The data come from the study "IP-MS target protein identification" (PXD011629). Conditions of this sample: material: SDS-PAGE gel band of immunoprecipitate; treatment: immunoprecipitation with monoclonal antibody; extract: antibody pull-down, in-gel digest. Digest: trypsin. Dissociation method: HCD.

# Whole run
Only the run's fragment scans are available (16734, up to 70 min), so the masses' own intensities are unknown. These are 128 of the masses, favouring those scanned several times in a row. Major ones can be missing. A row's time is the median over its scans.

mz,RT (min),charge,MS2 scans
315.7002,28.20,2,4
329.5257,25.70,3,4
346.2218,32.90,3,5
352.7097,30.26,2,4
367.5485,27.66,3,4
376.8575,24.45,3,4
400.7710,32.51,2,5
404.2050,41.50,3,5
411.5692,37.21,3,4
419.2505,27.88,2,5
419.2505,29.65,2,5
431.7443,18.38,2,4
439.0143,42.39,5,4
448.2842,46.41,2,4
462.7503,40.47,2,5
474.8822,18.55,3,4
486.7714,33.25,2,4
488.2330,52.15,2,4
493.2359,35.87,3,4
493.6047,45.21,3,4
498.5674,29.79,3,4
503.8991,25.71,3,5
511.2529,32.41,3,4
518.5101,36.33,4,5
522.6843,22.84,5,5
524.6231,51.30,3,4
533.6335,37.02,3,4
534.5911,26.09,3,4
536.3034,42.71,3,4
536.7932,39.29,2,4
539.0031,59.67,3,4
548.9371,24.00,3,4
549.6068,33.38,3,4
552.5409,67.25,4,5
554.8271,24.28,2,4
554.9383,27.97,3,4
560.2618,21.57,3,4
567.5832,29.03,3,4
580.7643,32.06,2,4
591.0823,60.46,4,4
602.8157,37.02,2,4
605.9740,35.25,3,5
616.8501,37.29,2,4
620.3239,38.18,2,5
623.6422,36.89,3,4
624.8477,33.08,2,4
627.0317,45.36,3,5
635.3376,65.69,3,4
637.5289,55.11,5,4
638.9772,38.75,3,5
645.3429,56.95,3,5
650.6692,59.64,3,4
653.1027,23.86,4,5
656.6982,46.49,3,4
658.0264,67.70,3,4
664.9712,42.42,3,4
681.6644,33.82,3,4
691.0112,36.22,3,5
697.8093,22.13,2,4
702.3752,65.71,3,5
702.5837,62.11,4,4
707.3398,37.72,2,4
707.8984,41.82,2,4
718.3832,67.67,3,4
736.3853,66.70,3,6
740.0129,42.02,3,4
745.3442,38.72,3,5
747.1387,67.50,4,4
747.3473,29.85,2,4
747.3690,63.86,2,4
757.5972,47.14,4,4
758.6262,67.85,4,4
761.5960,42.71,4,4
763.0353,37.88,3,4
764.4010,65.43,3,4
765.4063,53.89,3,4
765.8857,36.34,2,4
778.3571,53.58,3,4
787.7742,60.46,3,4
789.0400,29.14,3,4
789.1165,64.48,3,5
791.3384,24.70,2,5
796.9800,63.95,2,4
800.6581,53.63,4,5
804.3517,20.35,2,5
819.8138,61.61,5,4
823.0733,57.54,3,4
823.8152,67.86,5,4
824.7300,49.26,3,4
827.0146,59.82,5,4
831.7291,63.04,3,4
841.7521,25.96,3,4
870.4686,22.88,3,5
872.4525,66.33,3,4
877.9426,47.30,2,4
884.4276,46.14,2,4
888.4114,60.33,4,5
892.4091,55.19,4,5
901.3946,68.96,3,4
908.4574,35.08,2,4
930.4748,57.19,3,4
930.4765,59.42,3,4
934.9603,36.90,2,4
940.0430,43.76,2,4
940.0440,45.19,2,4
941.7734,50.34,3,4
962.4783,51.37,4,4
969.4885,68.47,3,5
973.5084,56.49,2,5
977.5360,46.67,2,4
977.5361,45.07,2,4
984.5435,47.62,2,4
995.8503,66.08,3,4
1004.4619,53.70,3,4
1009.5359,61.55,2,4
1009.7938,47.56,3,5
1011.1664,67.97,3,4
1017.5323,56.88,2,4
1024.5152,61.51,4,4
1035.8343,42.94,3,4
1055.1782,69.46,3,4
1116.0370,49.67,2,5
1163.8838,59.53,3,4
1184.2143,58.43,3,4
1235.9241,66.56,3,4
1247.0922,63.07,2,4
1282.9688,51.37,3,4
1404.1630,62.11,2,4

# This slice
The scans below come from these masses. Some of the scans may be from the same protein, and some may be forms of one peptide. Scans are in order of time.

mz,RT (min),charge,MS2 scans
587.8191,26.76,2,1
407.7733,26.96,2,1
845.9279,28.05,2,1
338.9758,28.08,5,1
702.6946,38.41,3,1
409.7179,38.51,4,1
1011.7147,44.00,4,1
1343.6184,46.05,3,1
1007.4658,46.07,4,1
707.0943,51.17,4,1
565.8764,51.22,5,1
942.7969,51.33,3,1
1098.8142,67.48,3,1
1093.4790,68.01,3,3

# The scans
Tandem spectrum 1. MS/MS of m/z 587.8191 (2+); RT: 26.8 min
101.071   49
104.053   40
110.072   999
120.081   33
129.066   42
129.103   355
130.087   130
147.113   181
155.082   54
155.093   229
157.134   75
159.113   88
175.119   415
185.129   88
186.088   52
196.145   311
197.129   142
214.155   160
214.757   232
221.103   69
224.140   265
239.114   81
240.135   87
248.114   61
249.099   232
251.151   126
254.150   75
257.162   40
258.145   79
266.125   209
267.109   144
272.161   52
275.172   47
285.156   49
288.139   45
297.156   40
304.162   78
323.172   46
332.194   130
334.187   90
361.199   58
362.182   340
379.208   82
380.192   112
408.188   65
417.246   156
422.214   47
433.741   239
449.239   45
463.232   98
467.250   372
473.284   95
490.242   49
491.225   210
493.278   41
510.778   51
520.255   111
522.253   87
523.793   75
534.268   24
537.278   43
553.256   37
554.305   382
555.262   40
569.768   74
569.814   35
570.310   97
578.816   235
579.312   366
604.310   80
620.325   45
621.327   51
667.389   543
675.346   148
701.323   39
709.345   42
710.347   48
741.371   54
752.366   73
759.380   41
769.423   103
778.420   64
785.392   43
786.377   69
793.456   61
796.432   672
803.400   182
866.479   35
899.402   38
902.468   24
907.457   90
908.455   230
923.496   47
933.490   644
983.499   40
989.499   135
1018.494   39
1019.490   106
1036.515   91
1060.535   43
Ion assignments:
175.119	y1+ +R
304.162	y2+ +E
417.246	y3+ +L
554.305	y4+ +H
667.389	y5+ +L
796.432	y6+ +E
933.490	y7+ +H
467.250	y7++
523.793	y8++ +L
379.208	b3+ +QLH
537.278	y4-NH3+
778.420	y6-H2O+
224.140	b2-H2O+
361.199	b3-H2O+
362.182	b3-NH3+
490.242	b4-H2O+
491.225	b4-NH3+
604.310	b5-NH3+
741.371	b6-NH3+
983.499	b8-NH3+
101.071	a1+
214.155	a2+
578.816	precursor-H2O++
579.312	precursor-NH3++
239.114	int. HE-CO
249.099	int. HE-H2O
251.151	int. LH
267.109	int. HE
380.192	int. LHE
493.278	int. LHEL
110.072	immonium H
Possible peptides:
* QLHELHLER (almost certain)
Source protein: Unconventional myosin-Ig (MYO1G, B0I1T2, Homo sapiens)

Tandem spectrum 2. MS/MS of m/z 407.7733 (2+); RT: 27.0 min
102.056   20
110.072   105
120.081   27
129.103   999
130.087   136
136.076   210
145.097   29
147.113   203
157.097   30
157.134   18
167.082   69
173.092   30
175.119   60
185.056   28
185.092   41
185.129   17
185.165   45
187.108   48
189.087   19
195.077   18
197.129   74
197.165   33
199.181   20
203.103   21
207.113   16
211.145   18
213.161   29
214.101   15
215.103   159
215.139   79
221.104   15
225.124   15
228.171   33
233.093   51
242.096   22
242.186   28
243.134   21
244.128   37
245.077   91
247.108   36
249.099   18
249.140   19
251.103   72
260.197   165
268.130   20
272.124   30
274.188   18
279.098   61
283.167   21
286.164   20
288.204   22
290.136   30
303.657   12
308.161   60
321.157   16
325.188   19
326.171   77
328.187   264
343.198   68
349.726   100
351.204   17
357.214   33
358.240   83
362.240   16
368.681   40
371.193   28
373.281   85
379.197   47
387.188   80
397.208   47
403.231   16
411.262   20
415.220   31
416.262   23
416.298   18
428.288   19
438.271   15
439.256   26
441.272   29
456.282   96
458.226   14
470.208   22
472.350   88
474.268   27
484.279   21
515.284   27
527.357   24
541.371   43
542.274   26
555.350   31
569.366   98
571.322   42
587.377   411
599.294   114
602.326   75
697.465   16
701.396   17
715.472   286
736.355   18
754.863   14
Ion assignments:
147.113	y1+ +K
260.197	y2+ +L
373.281	y3+ +L
472.350	y4+ +V
587.377	y5+ +D
715.472	y6+ +K
358.240	y6++
228.171	b2+ +VK
343.198	b3+ +D
555.350	b5+ +VL
129.103	y1-H2O+
130.087	y1-NH3+
242.186	y2-H2O+
569.366	y5-H2O+
697.465	y6-H2O+
349.726	y6-NH3++
211.145	b2-NH3+
325.188	b3-H2O+
326.171	b3-NH3+
527.357	a5+
328.187	int. DVL
441.272	int. DVLL
456.282	int. KDVL
Possible peptides:
* VKDVLLK (almost certain)
Source protein: Unconventional myosin-Ig (MYO1G, B0I1T2, Homo sapiens) (or a close relative)

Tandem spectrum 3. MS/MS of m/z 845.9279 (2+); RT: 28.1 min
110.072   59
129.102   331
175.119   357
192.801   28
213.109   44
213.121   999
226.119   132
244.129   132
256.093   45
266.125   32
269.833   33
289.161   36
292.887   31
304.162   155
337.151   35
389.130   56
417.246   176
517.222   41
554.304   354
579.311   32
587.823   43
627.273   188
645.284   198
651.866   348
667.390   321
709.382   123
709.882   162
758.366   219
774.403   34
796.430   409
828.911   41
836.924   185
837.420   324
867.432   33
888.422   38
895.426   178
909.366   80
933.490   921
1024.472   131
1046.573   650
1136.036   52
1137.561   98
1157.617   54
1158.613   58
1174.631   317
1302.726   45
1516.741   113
Against scan 1, the neutral mass is about 516.22 Da heavier. Recurring here: scan 1's y1+, y2+, y3+, y4+, y5+, y6+ and y7+. Moved by the same mass: scan 1's b3+ to 895.426 (b8+ here).
Ion assignments:
175.119	y1+ +R
304.162	y2+ +E
417.246	y3+ +L
554.304	y4+ +H
667.390	y5+ +L
796.430	y6+ +E
933.490	y7+ +H
1046.573	y8+ +L
1174.631	y9+ +Q
587.823	y9++
1302.726	y10+ +K
651.866	y10++
709.382	y11++ +D
389.130	b4+
517.222	b5+ +K
645.284	b6+ +Q
758.366	b7+ +L
895.426	b8+ +H
1024.472	b9+ +E
1137.561	b10+ +L
1516.741	b13+ +HLE
1157.617	y9-NH3+
579.311	y9-NH3++
256.093	b3-H2O+
627.273	b6-H2O+
867.432	a8+
836.924	precursor-H2O++
837.420	precursor-NH3++
244.129	int. DK
110.072	immonium H
709.882	y11++ isotope
1158.613	y9-NH3+ isotope
Possible peptides:
* GSEDKQLHELHLER (almost certain)
Source protein: Unconventional myosin-Ig (MYO1G, B0I1T2, Homo sapiens)

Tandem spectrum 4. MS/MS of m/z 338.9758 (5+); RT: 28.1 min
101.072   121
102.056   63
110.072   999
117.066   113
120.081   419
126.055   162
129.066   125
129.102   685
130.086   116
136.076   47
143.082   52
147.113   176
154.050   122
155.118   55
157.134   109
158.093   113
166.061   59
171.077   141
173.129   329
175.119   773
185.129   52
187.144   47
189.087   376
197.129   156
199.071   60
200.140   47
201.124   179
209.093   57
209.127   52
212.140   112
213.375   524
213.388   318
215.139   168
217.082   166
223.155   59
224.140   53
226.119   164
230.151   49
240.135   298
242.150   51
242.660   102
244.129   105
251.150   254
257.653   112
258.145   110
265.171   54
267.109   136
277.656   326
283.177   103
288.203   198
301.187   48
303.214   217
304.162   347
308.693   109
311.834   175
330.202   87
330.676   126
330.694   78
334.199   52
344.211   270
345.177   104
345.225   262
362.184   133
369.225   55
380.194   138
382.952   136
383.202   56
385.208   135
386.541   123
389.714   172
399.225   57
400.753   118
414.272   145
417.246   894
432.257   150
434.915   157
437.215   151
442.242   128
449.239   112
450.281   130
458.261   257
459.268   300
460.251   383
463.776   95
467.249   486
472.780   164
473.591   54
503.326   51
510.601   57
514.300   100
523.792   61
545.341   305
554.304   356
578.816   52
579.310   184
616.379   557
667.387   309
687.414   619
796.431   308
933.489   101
The same neutral mass as scan 3, at another charge and at about the same time. Recurring here: scan 3's y1+, y2+, y3+, y4+, y5+, y6+ and y7+.
Ion assignments:
175.119	y1+ +R
304.162	y2+ +E
417.246	y3+ +L
209.127	y3++
554.304	y4+ +H
277.656	y4++
667.387	y5+ +L
334.199	y5++
796.431	y6+ +E
933.489	y7+ +H
467.249	y7++
311.834	y7+++
523.792	y8++ +L
434.915	y10+++ +KQ
158.093	y1-NH3+
389.714	y6-H2O++
578.816	y9-H2O++
579.310	y9-NH3++
117.066	a2+
362.184	int. LHE-H2O
380.194	int. LHE
101.072	immonium Q
102.056	immonium E
110.072	immonium H
Possible peptides:
* GSEDKQLHELHLER (almost certain)
Source protein: Unconventional myosin-Ig (MYO1G, B0I1T2, Homo sapiens)

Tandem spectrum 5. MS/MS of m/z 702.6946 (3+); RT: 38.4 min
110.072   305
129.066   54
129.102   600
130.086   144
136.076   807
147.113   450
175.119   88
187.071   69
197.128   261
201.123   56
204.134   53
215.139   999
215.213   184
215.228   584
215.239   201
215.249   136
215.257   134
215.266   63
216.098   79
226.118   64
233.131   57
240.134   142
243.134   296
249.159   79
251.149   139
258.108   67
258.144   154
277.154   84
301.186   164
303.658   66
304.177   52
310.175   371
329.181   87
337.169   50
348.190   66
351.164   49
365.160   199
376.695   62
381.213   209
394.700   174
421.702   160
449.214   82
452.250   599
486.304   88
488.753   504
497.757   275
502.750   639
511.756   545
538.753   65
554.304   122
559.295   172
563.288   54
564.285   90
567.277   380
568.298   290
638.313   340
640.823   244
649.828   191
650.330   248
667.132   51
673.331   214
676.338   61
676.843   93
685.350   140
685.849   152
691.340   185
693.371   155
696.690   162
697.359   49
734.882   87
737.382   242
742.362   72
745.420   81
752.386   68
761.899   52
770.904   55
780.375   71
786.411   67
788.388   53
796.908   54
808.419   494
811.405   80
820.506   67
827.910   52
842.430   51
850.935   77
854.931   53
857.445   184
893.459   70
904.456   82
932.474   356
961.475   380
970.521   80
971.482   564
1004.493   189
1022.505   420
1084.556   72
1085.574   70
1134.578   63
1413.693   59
Ion assignments:
147.113	y1+ +K
310.175	y2+ +Y
381.213	y3+ +A
452.250	y4+ +A
567.277	y5+ +N[Deamidated]
638.313	y6+ +A
737.382	y7+ +V
808.419	y8+ +A
971.482	y9+ +Y
1084.556	y10+ +L
850.935	y15++
932.474	y16++ +Y
243.134	b2+ +EL
691.340	b5+ +YER
788.388	b6+ +P
394.700	b6++
1022.505	b8+ +PH
511.756	b8++
568.298	b9++ +L
649.828	b10++ +Y
685.350	b11++ +A
734.882	b12++ +V
827.910	b14++ +AN[Deamidated]
129.102	y1-H2O+
130.086	y1-NH3+
842.430	y15-NH3++
673.331	b5-H2O+
337.169	b5-H2O++
1004.493	b8-H2O+
502.750	b8-H2O++
559.295	b9-H2O++
640.823	b10-H2O++
676.338	b11-H2O++
215.139	a2+
696.690	precursor-H2O+++
187.071	int. AN[Deamidated]
249.159	int. LY-CO
251.149	int. HL
258.108	int. AN[Deamidated]A
277.154	int. LY
348.190	int. LYA
449.214	int. YER
110.072	immonium H
136.076	immonium Y
650.330	b10++ isotope
676.843	b11-H2O++ isotope
685.849	b11++ isotope
Possible peptides:
* ELYERPPHLYAVAN[Deamidated]AAYK (almost certain)
Source protein: Unconventional myosin-Ig (MYO1G, B0I1T2, Homo sapiens)

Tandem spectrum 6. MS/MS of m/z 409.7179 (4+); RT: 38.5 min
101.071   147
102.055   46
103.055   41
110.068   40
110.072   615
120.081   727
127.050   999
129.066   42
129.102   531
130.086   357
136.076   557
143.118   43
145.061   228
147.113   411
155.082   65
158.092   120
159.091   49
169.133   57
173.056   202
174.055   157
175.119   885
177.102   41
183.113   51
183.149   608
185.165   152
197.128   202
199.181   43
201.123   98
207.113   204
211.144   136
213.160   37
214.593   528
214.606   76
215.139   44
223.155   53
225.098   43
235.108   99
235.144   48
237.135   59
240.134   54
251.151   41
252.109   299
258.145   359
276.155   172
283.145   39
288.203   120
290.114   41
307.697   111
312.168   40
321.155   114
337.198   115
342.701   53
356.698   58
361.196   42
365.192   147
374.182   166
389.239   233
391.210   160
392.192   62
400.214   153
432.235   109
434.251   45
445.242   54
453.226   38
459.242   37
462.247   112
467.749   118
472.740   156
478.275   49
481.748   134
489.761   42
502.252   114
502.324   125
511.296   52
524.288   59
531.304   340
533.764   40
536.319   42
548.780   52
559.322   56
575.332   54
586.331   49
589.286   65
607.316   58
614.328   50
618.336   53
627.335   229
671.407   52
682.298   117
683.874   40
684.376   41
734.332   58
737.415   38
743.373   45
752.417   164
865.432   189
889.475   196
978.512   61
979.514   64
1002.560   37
Ion assignments:
147.113	y1+ +K
276.155	y2+ +E
389.239	y3+ +L
502.324	y4+ +L
752.417	y6+ +SY
889.475	y7+ +H
445.242	y7++
1002.560	y8+ +I
627.335	y11++ +GGH
683.874	y12++ +I
173.056	b2+ +GD
129.102	y1-H2O+
130.086	y1-NH3+
258.145	y2-H2O+
145.061	a2+
252.109	int. GGH
365.192	int. IGGH
462.247	int. PIGGH
575.332	int. PIGGHI
102.055	immonium E
110.072	immonium H
136.076	immonium Y
684.376	y12++ isotope
Possible peptides:
* GDPIGGHIHSYLLEK (almost certain)
Source protein: Unconventional myosin-Ig (MYO1G, B0I1T2, Homo sapiens)

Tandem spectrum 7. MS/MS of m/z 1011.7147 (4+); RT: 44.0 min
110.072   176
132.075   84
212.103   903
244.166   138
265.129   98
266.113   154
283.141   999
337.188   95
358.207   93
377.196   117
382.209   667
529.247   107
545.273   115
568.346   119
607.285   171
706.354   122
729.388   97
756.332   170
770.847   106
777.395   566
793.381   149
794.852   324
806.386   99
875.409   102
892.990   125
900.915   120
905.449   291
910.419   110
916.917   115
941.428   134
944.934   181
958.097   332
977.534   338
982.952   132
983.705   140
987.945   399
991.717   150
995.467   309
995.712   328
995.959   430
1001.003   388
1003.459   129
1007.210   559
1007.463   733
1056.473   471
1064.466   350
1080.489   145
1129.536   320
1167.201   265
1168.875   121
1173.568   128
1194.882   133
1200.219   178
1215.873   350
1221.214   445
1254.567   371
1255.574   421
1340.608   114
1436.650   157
Ion assignments:
377.196	y3+ +AMR
607.285	y5+ +TE
706.354	y6+ +V
777.395	y7+ +A
905.449	y8+ +Q
1129.536	y10+ +SH
794.852	y14++
987.945	y18++
1056.473	y19++ +H
1221.214	y33+++
982.952	y36++++ +PAV
212.103	b2+ +NP
283.141	b3+ +A
382.209	b4+ +V
545.273	b5+ +Y
806.386	b7+ +NF
916.917	b17++
265.129	b3-H2O+
266.113	b3-NH3+
1340.608	b13-NH3+
995.467	precursor-CH4SO++++
1007.210	precursor-NH3++++
110.072	immonium H
995.712	precursor-CH4SO++++ isotope
995.959	precursor-CH4SO++++ 2nd isotope
1007.463	precursor-NH3++++ isotope
Possible peptides:
* NPAVYNFTHQGAGLNM[Oxidation]TVHSALDSDEQSHQAVTEAMR at M+1 (about even)
* NPAVYNFTHQGAGLN[Deamidated]M[Oxidation]TVHSALDSDEQSHQAVTEAMR (less likely)
* NPAVYN[Deamidated]FTHQGAGLNM[Oxidation]TVHSALDSDEQSHQAVTEAMR (less likely)
Source protein: Unconventional myosin-Ig (MYO1G, B0I1T2, Homo sapiens)

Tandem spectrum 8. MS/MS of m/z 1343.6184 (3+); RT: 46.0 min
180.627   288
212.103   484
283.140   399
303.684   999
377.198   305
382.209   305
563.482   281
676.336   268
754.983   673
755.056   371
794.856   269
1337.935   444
Ion assignments:
377.198	y3+ +AMR
794.856	y14++
212.103	b2+ +NP
283.140	b3+ +A
382.209	b4+ +V
Possible peptides:
* NPAVYNFTHQGAGLNMTVHSALDSDEQSHQAVTEAMR at M+2 (less likely)
* NPAVYN[Deamidated]FTHQGAGLNMTVHSALDSDEQSHQAVTEAMR at M+1 (less likely)
* NPAVYNFTHQGAGLN[Deamidated]MTVHSALDSDEQSHQAVTEAMR at M+1 (less likely)
Source protein: Unconventional myosin-Ig (MYO1G, B0I1T2, Homo sapiens), if the peptide is right

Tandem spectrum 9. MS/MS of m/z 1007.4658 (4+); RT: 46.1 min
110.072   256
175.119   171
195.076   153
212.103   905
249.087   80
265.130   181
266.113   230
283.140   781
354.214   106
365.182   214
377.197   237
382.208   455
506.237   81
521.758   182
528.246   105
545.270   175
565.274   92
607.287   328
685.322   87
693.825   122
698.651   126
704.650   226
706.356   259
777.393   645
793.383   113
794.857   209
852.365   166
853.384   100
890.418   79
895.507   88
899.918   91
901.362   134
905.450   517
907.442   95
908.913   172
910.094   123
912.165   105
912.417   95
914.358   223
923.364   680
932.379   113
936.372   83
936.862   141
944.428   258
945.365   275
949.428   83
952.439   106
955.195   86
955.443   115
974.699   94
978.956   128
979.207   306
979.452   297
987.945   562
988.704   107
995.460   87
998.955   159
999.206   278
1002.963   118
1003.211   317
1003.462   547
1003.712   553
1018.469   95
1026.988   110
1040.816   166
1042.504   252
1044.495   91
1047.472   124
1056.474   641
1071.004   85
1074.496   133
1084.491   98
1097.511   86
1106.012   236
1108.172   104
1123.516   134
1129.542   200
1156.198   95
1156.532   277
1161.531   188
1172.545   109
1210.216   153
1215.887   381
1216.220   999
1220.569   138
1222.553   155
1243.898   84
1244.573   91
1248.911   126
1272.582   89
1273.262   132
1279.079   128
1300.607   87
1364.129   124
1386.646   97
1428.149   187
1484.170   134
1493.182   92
Ion assignments:
175.119	y1+ +R
377.197	y3+ +AM
506.237	y4+ +E
607.287	y5+ +T
706.356	y6+ +V
777.393	y7+ +A
905.450	y8+ +Q
1042.504	y9+ +H
521.758	y9++
1129.542	y10+ +S
565.274	y10++
1386.646	y12+ +EQ
693.825	y12++
794.857	y14++ +SD
852.365	y15++ +D
944.428	y17++ +AL
987.945	y18++ +S
1056.474	y19++ +H
704.650	y19+++
1156.532	y21++ +TV
1279.079	y23++ +NM
1364.129	y25++ +GL
1428.149	y27++ +GA
952.439	y27+++
1040.816	y29+++ +HQ
1074.496	y30+++ +T
1123.516	y31+++ +F
1161.531	y32+++ +N
1215.887	y33+++ +Y
1248.911	y34+++ +V
1272.582	y35+++ +A
978.956	y36++++ +P
212.103	b2+ +NP
283.140	b3+ +A
382.208	b4+ +V
545.270	b5+ +Y
1044.495	b9+
1172.545	b10+ +Q
1300.607	b12+ +GA
1026.988	b19++
1106.012	b21++ +SA
1493.182	b28++
1047.472	y19-H2O++
195.076	b2-NH3+
265.130	b3-H2O+
266.113	b3-NH3+
365.182	b4-NH3+
528.246	b5-NH3+
899.918	b17-H2O++
1018.469	b19-NH3++
1097.511	b21-NH3++
1484.170	b28-H2O++
354.214	a4+
1002.963	precursor-H2O++++
1003.211	precursor-NH3++++
110.072	immonium H
979.207	y36++++ isotope
979.452	y36++++ 2nd isotope
1003.462	precursor-NH3++++ isotope
1003.712	precursor-NH3++++ 2nd isotope
1216.220	y33+++ isotope
Possible peptides:
* NPAVYNFTHQGAGLNMTVHSALDSDEQSHQAVTEAMR (almost certain)
Source protein: Unconventional myosin-Ig (MYO1G, B0I1T2, Homo sapiens)

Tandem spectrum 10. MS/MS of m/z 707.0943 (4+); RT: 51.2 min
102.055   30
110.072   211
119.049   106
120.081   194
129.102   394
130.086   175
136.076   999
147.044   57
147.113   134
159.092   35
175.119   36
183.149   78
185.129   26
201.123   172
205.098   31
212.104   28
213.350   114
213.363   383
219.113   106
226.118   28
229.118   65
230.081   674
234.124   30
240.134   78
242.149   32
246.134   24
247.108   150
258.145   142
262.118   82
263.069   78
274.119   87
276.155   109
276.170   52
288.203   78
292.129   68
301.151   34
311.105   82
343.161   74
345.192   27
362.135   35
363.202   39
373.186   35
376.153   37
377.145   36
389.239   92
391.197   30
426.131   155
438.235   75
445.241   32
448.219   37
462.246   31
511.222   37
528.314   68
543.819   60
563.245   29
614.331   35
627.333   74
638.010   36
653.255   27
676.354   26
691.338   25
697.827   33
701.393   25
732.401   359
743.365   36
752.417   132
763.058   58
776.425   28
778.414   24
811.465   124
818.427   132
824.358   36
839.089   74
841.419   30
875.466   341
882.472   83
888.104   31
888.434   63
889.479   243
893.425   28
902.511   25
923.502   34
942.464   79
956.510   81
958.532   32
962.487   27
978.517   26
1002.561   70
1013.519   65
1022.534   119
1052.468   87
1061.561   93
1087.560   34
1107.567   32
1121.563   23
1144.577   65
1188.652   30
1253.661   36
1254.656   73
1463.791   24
Relative to scan 6, this peptide measures about 1189.51 Da heavier. The peaks in common include scan 6's y1+, y2+, y3+, y6+, y7+, y7++, y8+ and y11++.
Ion assignments:
147.113	y1+ +K
276.155	y2+ +E
389.239	y3+ +L
752.417	y6+ +SYL
889.479	y7+ +H
445.241	y7++
1002.561	y8+ +I
1253.661	y11+ +GGH
627.333	y11++
1463.791	y13+ +PI
732.401	y13++
818.427	y15++ +GD
882.472	y16++ +K
1013.519	y18++ +DF
763.058	y20+++ +NF
839.089	y22+++ +DI
888.104	y23+++ +M[Oxidation]
311.105	b2+ +YM[Oxidation]
426.131	b3+ +D
653.255	b5+ +IN
129.102	y1-H2O+
130.086	y1-NH3+
258.145	y2-H2O+
247.108	b2-CH4SO+
362.135	b3-CH4SO+
201.123	int. DI-CO
229.118	int. DI
234.124	int. NF-CO
262.118	int. NF
263.069	int. M[Oxidation]D
276.170	int. FK
301.151	int. KGD
343.161	int. DIN
376.153	int. M[Oxidation]DI
377.145	int. NFD
391.197	int. DFK
448.219	int. DFKG
462.246	int. PIGGH
102.055	immonium E
110.072	immonium H
120.081	immonium F
136.076	immonium Y
888.434	y23+++ isotope
Possible peptides:
* YM[Oxidation]DINFDFKGDPIGGHIHSYLLEK (almost certain)
Source protein: Unconventional myosin-Ig (MYO1G, B0I1T2, Homo sapiens)

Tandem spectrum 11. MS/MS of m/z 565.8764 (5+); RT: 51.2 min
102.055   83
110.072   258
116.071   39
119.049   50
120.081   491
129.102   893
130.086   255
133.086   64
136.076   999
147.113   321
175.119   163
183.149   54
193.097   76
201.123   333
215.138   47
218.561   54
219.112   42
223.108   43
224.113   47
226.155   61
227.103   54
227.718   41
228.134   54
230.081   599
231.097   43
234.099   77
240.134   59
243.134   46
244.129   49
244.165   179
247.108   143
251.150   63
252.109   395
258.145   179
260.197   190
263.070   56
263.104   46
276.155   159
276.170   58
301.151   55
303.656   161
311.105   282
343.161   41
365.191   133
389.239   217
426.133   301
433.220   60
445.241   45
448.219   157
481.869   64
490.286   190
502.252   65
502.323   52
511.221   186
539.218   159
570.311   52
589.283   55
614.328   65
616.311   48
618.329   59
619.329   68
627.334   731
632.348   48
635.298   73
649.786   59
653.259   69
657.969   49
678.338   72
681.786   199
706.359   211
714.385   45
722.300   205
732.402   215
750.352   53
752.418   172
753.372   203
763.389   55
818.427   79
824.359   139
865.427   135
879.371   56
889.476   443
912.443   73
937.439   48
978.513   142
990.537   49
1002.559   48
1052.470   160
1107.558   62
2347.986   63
The same neutral mass as scan 10, in a different charge state and at about the same time. Shared peaks include that scan's y3+, y6+, y7+, y7++, y8+, y11++, y13++ and y15++.
Ion assignments:
147.113	y1+ +K
276.155	y2+ +E
389.239	y3+ +L
502.323	y4+ +L
752.418	y6+ +SY
889.476	y7+ +H
445.241	y7++
1002.559	y8+ +I
570.311	y9++ +H
627.334	y11++ +GG
732.402	y13++ +PI
818.427	y15++ +GD
311.105	b2+ +YM[Oxidation]
426.133	b3+ +D
539.218	b4+ +I
653.259	b5+ +N
681.786	b11++
129.102	y1-H2O+
130.086	y1-NH3+
258.145	y2-H2O+
618.329	y11-H2O++
247.108	b2-CH4SO+
511.221	a4+
215.138	int. LE-CO
228.134	int. IN
243.134	int. LE
251.150	int. HI
252.109	int. GGH
263.070	int. M[Oxidation]D
263.104	int. FD
276.170	int. FK
301.151	int. KGD
343.161	int. DIN
365.191	int. IGGH
448.219	int. DFKG
102.055	immonium E
110.072	immonium H
120.081	immonium F
136.076	immonium Y
Possible peptides:
* YM[Oxidation]DINFDFKGDPIGGHIHSYLLEK (almost certain)
Source protein: Unconventional myosin-Ig (MYO1G, B0I1T2, Homo sapiens)

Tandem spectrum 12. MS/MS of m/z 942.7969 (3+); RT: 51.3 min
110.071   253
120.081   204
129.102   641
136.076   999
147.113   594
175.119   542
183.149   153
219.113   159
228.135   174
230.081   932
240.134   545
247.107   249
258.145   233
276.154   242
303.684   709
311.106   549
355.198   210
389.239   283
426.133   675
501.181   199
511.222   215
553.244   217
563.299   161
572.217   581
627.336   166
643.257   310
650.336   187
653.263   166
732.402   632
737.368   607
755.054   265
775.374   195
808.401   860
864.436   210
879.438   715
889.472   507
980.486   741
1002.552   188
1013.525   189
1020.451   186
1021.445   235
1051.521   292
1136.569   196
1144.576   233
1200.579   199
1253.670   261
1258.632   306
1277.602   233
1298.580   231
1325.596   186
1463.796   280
Ion assignments:
147.113	y1+ +K
276.154	y2+ +E
389.239	y3+ +L
889.472	y7+
1002.552	y8+ +I
1253.670	y11+ +GGH
627.336	y11++
1463.796	y13+ +PI
732.402	y13++
1013.525	y18++
311.106	b2+ +YM[Oxidation]
426.133	b3+ +D
653.263	b5+ +IN
129.102	y1-H2O+
258.145	y2-H2O+
247.107	b2-CH4SO+
228.135	int. IGG
110.071	immonium H
120.081	immonium F
136.076	immonium Y
Possible peptides:
* YM[Oxidation]DINFDFKGDPIGGHIHSYLLEK at M+1 (more likely than not)
* YM[Oxidation]DIN[Deamidated]FDFKGDPIGGHIHSYLLEK (less likely)
Source protein: Unconventional myosin-Ig (MYO1G, B0I1T2, Homo sapiens)

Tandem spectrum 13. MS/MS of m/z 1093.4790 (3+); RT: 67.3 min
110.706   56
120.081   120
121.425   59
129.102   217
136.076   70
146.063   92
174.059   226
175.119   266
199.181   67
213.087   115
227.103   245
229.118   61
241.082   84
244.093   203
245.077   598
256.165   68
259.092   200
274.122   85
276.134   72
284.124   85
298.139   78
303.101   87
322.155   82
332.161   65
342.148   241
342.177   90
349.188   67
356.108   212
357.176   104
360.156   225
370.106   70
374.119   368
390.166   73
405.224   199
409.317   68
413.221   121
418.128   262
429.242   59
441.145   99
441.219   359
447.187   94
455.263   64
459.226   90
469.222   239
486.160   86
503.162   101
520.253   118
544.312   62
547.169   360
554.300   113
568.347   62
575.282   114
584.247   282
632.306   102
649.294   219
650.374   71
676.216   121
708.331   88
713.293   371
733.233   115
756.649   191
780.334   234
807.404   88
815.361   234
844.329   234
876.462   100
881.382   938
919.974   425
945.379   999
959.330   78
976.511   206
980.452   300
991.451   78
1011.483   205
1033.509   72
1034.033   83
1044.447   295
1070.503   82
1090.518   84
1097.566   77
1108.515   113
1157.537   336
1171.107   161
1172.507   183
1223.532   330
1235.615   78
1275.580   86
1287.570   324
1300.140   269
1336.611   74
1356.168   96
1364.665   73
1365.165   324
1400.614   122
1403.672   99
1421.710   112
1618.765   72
Ion assignments:
175.119	y1+ +R
322.155	y2+ +M[Oxidation]
469.222	y3+ +F
584.247	y4+ +D
713.293	y5+ +E
844.329	y6+ +M
945.379	y7+ +T
1044.447	y8+ +V
1172.507	y9+ +Q
1400.614	y11+ +LD
174.059	b1+ +[Acetyl]-M
303.101	b2+ +E
418.128	b3+ +D
547.169	b4+ +E
676.216	b5+ +E
733.233	b6+ +G
959.330	b8+ +PE
405.224	y3-CH4SO+
520.253	y4-CH4SO+
649.294	y5-CH4SO+
780.334	y6-CH4SO+
881.382	y7-CH4SO+
980.452	y8-CH4SO+
1108.515	y9-CH4SO+
1223.532	y10-CH4SO+
1336.611	y11-CH4SO+
1070.503	y18-NH3++
146.063	a1+
284.124	int. EGP
332.161	int. VTM
349.188	int. YGK
356.108	int. EDE-H2O
357.176	int. LDQ
360.156	int. PDF
374.119	int. EDE
390.166	int. PEY
447.187	int. GPEY
459.226	int. PDFV
503.162	int. EDEE
575.282	int. PEYGK
120.081	immonium F
136.076	immonium Y
Possible peptides:
* [Acetyl]-MEDEEGPEYGKPDFVLLDQVTMEDFM[Oxidation]R (almost certain)
Source protein: Unconventional myosin-Ig (MYO1G, B0I1T2, Homo sapiens)

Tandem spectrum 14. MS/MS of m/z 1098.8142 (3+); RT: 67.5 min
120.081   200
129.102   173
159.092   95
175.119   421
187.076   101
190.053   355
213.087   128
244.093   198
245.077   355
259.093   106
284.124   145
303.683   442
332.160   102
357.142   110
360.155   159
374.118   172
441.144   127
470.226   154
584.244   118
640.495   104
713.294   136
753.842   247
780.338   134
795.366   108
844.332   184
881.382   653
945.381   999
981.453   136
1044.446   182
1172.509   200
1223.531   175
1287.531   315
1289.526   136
Compared with scan 13, this peptide measures about 16.01 Da heavier. The peaks in common include scan 13's y1+, y4+, y5+, y6+, y7+, y8+ and y9+.
Ion assignments:
175.119	y1+ +R
584.244	y4+ +DFM[Oxidation]
713.294	y5+ +E
844.332	y6+ +M
945.381	y7+ +T
1044.446	y8+ +V
1172.509	y9+ +Q
1287.531	y10+ +D
190.053	b1+ +[Acetyl]-M[Oxidation]
780.338	y6-CH4SO+
881.382	y7-CH4SO+
1223.531	y10-CH4SO+
213.087	int. PD
244.093	int. DQ
245.077	int. ED
259.093	int. EE
284.124	int. EGP
360.155	int. PDF
374.118	int. EDE
120.081	immonium F
Possible peptides:
* [Acetyl]-M[Oxidation]EDEEGPEYGKPDFVLLDQVTMEDFM[Oxidation]R (highly likely)
Source protein: Unconventional myosin-Ig (MYO1G, B0I1T2, Homo sapiens)

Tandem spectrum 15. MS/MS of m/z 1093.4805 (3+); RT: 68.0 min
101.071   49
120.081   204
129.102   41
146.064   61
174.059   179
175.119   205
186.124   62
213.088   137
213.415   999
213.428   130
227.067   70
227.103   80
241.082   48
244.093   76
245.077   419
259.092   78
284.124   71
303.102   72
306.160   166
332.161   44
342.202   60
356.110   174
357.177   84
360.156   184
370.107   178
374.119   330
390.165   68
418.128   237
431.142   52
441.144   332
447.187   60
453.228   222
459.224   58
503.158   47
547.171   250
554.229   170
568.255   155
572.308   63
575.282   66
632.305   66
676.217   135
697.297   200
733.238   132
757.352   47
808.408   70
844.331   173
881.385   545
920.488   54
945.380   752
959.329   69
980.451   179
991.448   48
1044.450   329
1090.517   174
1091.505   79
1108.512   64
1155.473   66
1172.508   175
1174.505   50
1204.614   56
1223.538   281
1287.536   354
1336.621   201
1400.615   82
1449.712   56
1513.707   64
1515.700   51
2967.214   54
The same precursor as scan 13. A modification may sit on another residue here, which would move the fragments between the two sites. Shared peaks include scan 13's b6+, b8+, y1+, y6+, y7+, y8+, y9+ and y11+.
Ion assignments:
175.119	y1+ +R
306.160	y2+ +M
453.228	y3+ +F
568.255	y4+ +D
697.297	y5+ +E
844.331	y6+ +M[Oxidation]
945.380	y7+ +T
1044.450	y8+ +V
1172.508	y9+ +Q
1287.536	y10+ +D
1400.615	y11+ +L
1513.707	y12+ +L
757.352	y12++
174.059	b1+ +[Acetyl]-M
303.102	b2+ +E
418.128	b3+ +D
547.171	b4+ +E
676.217	b5+ +E
733.238	b6+ +G
959.329	b8+ +PE
881.385	y7-CH4SO+
980.451	y8-CH4SO+
1108.512	y9-CH4SO+
1155.473	y9-NH3+
1223.538	y10-CH4SO+
1336.621	y11-CH4SO+
1449.712	y12-CH4SO+
146.064	a1+
186.124	int. GK
213.088	int. PD
227.067	int. ED-H2O
227.103	int. PE
241.082	int. EE-H2O
244.093	int. DQ
245.077	int. ED
259.092	int. EE
284.124	int. EGP
342.202	int. LLD
356.110	int. EDE-H2O
357.177	int. LDQ
360.156	int. PDF
374.119	int. EDE
390.165	int. PEY
431.142	int. DEEG
447.187	int. GPEY
459.224	int. PDFV
572.308	int. PDFVL
575.282	int. PEYGK
101.071	immonium Q
120.081	immonium F
Possible peptides:
* [Acetyl]-MEDEEGPEYGKPDFVLLDQVTM[Oxidation]EDFMR (almost certain)
Source protein: Unconventional myosin-Ig (MYO1G, B0I1T2, Homo sapiens)

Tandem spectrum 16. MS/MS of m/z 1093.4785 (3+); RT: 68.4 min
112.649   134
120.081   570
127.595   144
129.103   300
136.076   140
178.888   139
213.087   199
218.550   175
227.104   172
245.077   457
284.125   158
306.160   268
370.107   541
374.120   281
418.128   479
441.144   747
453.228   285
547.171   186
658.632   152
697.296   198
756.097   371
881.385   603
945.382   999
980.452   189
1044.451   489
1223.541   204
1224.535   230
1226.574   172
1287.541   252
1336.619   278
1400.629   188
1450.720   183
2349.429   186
Same precursor as scan 13. A modification may sit on another residue here, which would move the fragments between the two sites. Recurring here: scan 13's b3+, b4+, y7+, y8+ and y11+.
Ion assignments:
306.160	y2+ +MR
453.228	y3+ +F
697.296	y5+ +ED
945.382	y7+ +TM[Oxidation]
1044.451	y8+ +V
1287.541	y10+ +DQ
1400.629	y11+ +L
418.128	b3+ +[Acetyl]-MED
547.171	b4+ +E
881.385	y7-CH4SO+
980.452	y8-CH4SO+
1223.541	y10-CH4SO+
1336.619	y11-CH4SO+
213.087	int. PD
227.104	int. PE
245.077	int. ED
284.125	int. EGP
374.120	int. EDE
120.081	immonium F
136.076	immonium Y
1224.535	y10-CH4SO+ isotope
Possible peptides:
* [Acetyl]-MEDEEGPEYGKPDFVLLDQVTM[Oxidation]EDFMR (highly likely)
Source protein: Unconventional myosin-Ig (MYO1G, B0I1T2, Homo sapiens)

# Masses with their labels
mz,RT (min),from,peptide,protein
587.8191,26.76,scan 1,QLHELHLER,MYO1G
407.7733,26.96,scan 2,VKDVLLK,MYO1G (or a close relative)
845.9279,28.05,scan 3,GSEDKQLHELHLER,MYO1G
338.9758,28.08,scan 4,GSEDKQLHELHLER,MYO1G
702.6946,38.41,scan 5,ELYERPPHLYAVAN[Deamidated]AAYK,MYO1G
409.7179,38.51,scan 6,GDPIGGHIHSYLLEK,MYO1G
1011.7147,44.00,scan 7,NPAVYNFTHQGAGLNM[Oxidation]TVHSALDSDEQSHQAVTEAMR at M+1 (uncertain),MYO1G
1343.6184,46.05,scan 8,NPAVYNFTHQGAGLNMTVHSALDSDEQSHQAVTEAMR at M+2 (only a guess),"MYO1G, if the peptide is right"
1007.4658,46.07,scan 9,NPAVYNFTHQGAGLNMTVHSALDSDEQSHQAVTEAMR,MYO1G
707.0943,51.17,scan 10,YM[Oxidation]DINFDFKGDPIGGHIHSYLLEK,MYO1G
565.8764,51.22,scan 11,YM[Oxidation]DINFDFKGDPIGGHIHSYLLEK,MYO1G
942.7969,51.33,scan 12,YM[Oxidation]DINFDFKGDPIGGHIHSYLLEK at M+1 (uncertain),MYO1G
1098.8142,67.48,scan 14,[Acetyl]-M[Oxidation]EDEEGPEYGKPDFVLLDQVTMEDFM[Oxidation]R,MYO1G
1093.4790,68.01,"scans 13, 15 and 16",[Acetyl]-MEDEEGPEYGKPDFVLLDQVTM[Oxidation]EDFMR,MYO1G

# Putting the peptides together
- Scans 1, 2, 3, 4, 5, 6, 7, 9, 10, 11, 12, 13, 14, 15 and 16: 8 peptides of Unconventional myosin-Ig (MYO1G, B0I1T2, Homo sapiens). These scans cover residues 1-27, 70-87, 134-140, 165-188 and 210-260 of its 1018 residues. 1 of the peptides could also come from a close relative. Scan 8 may belong here too.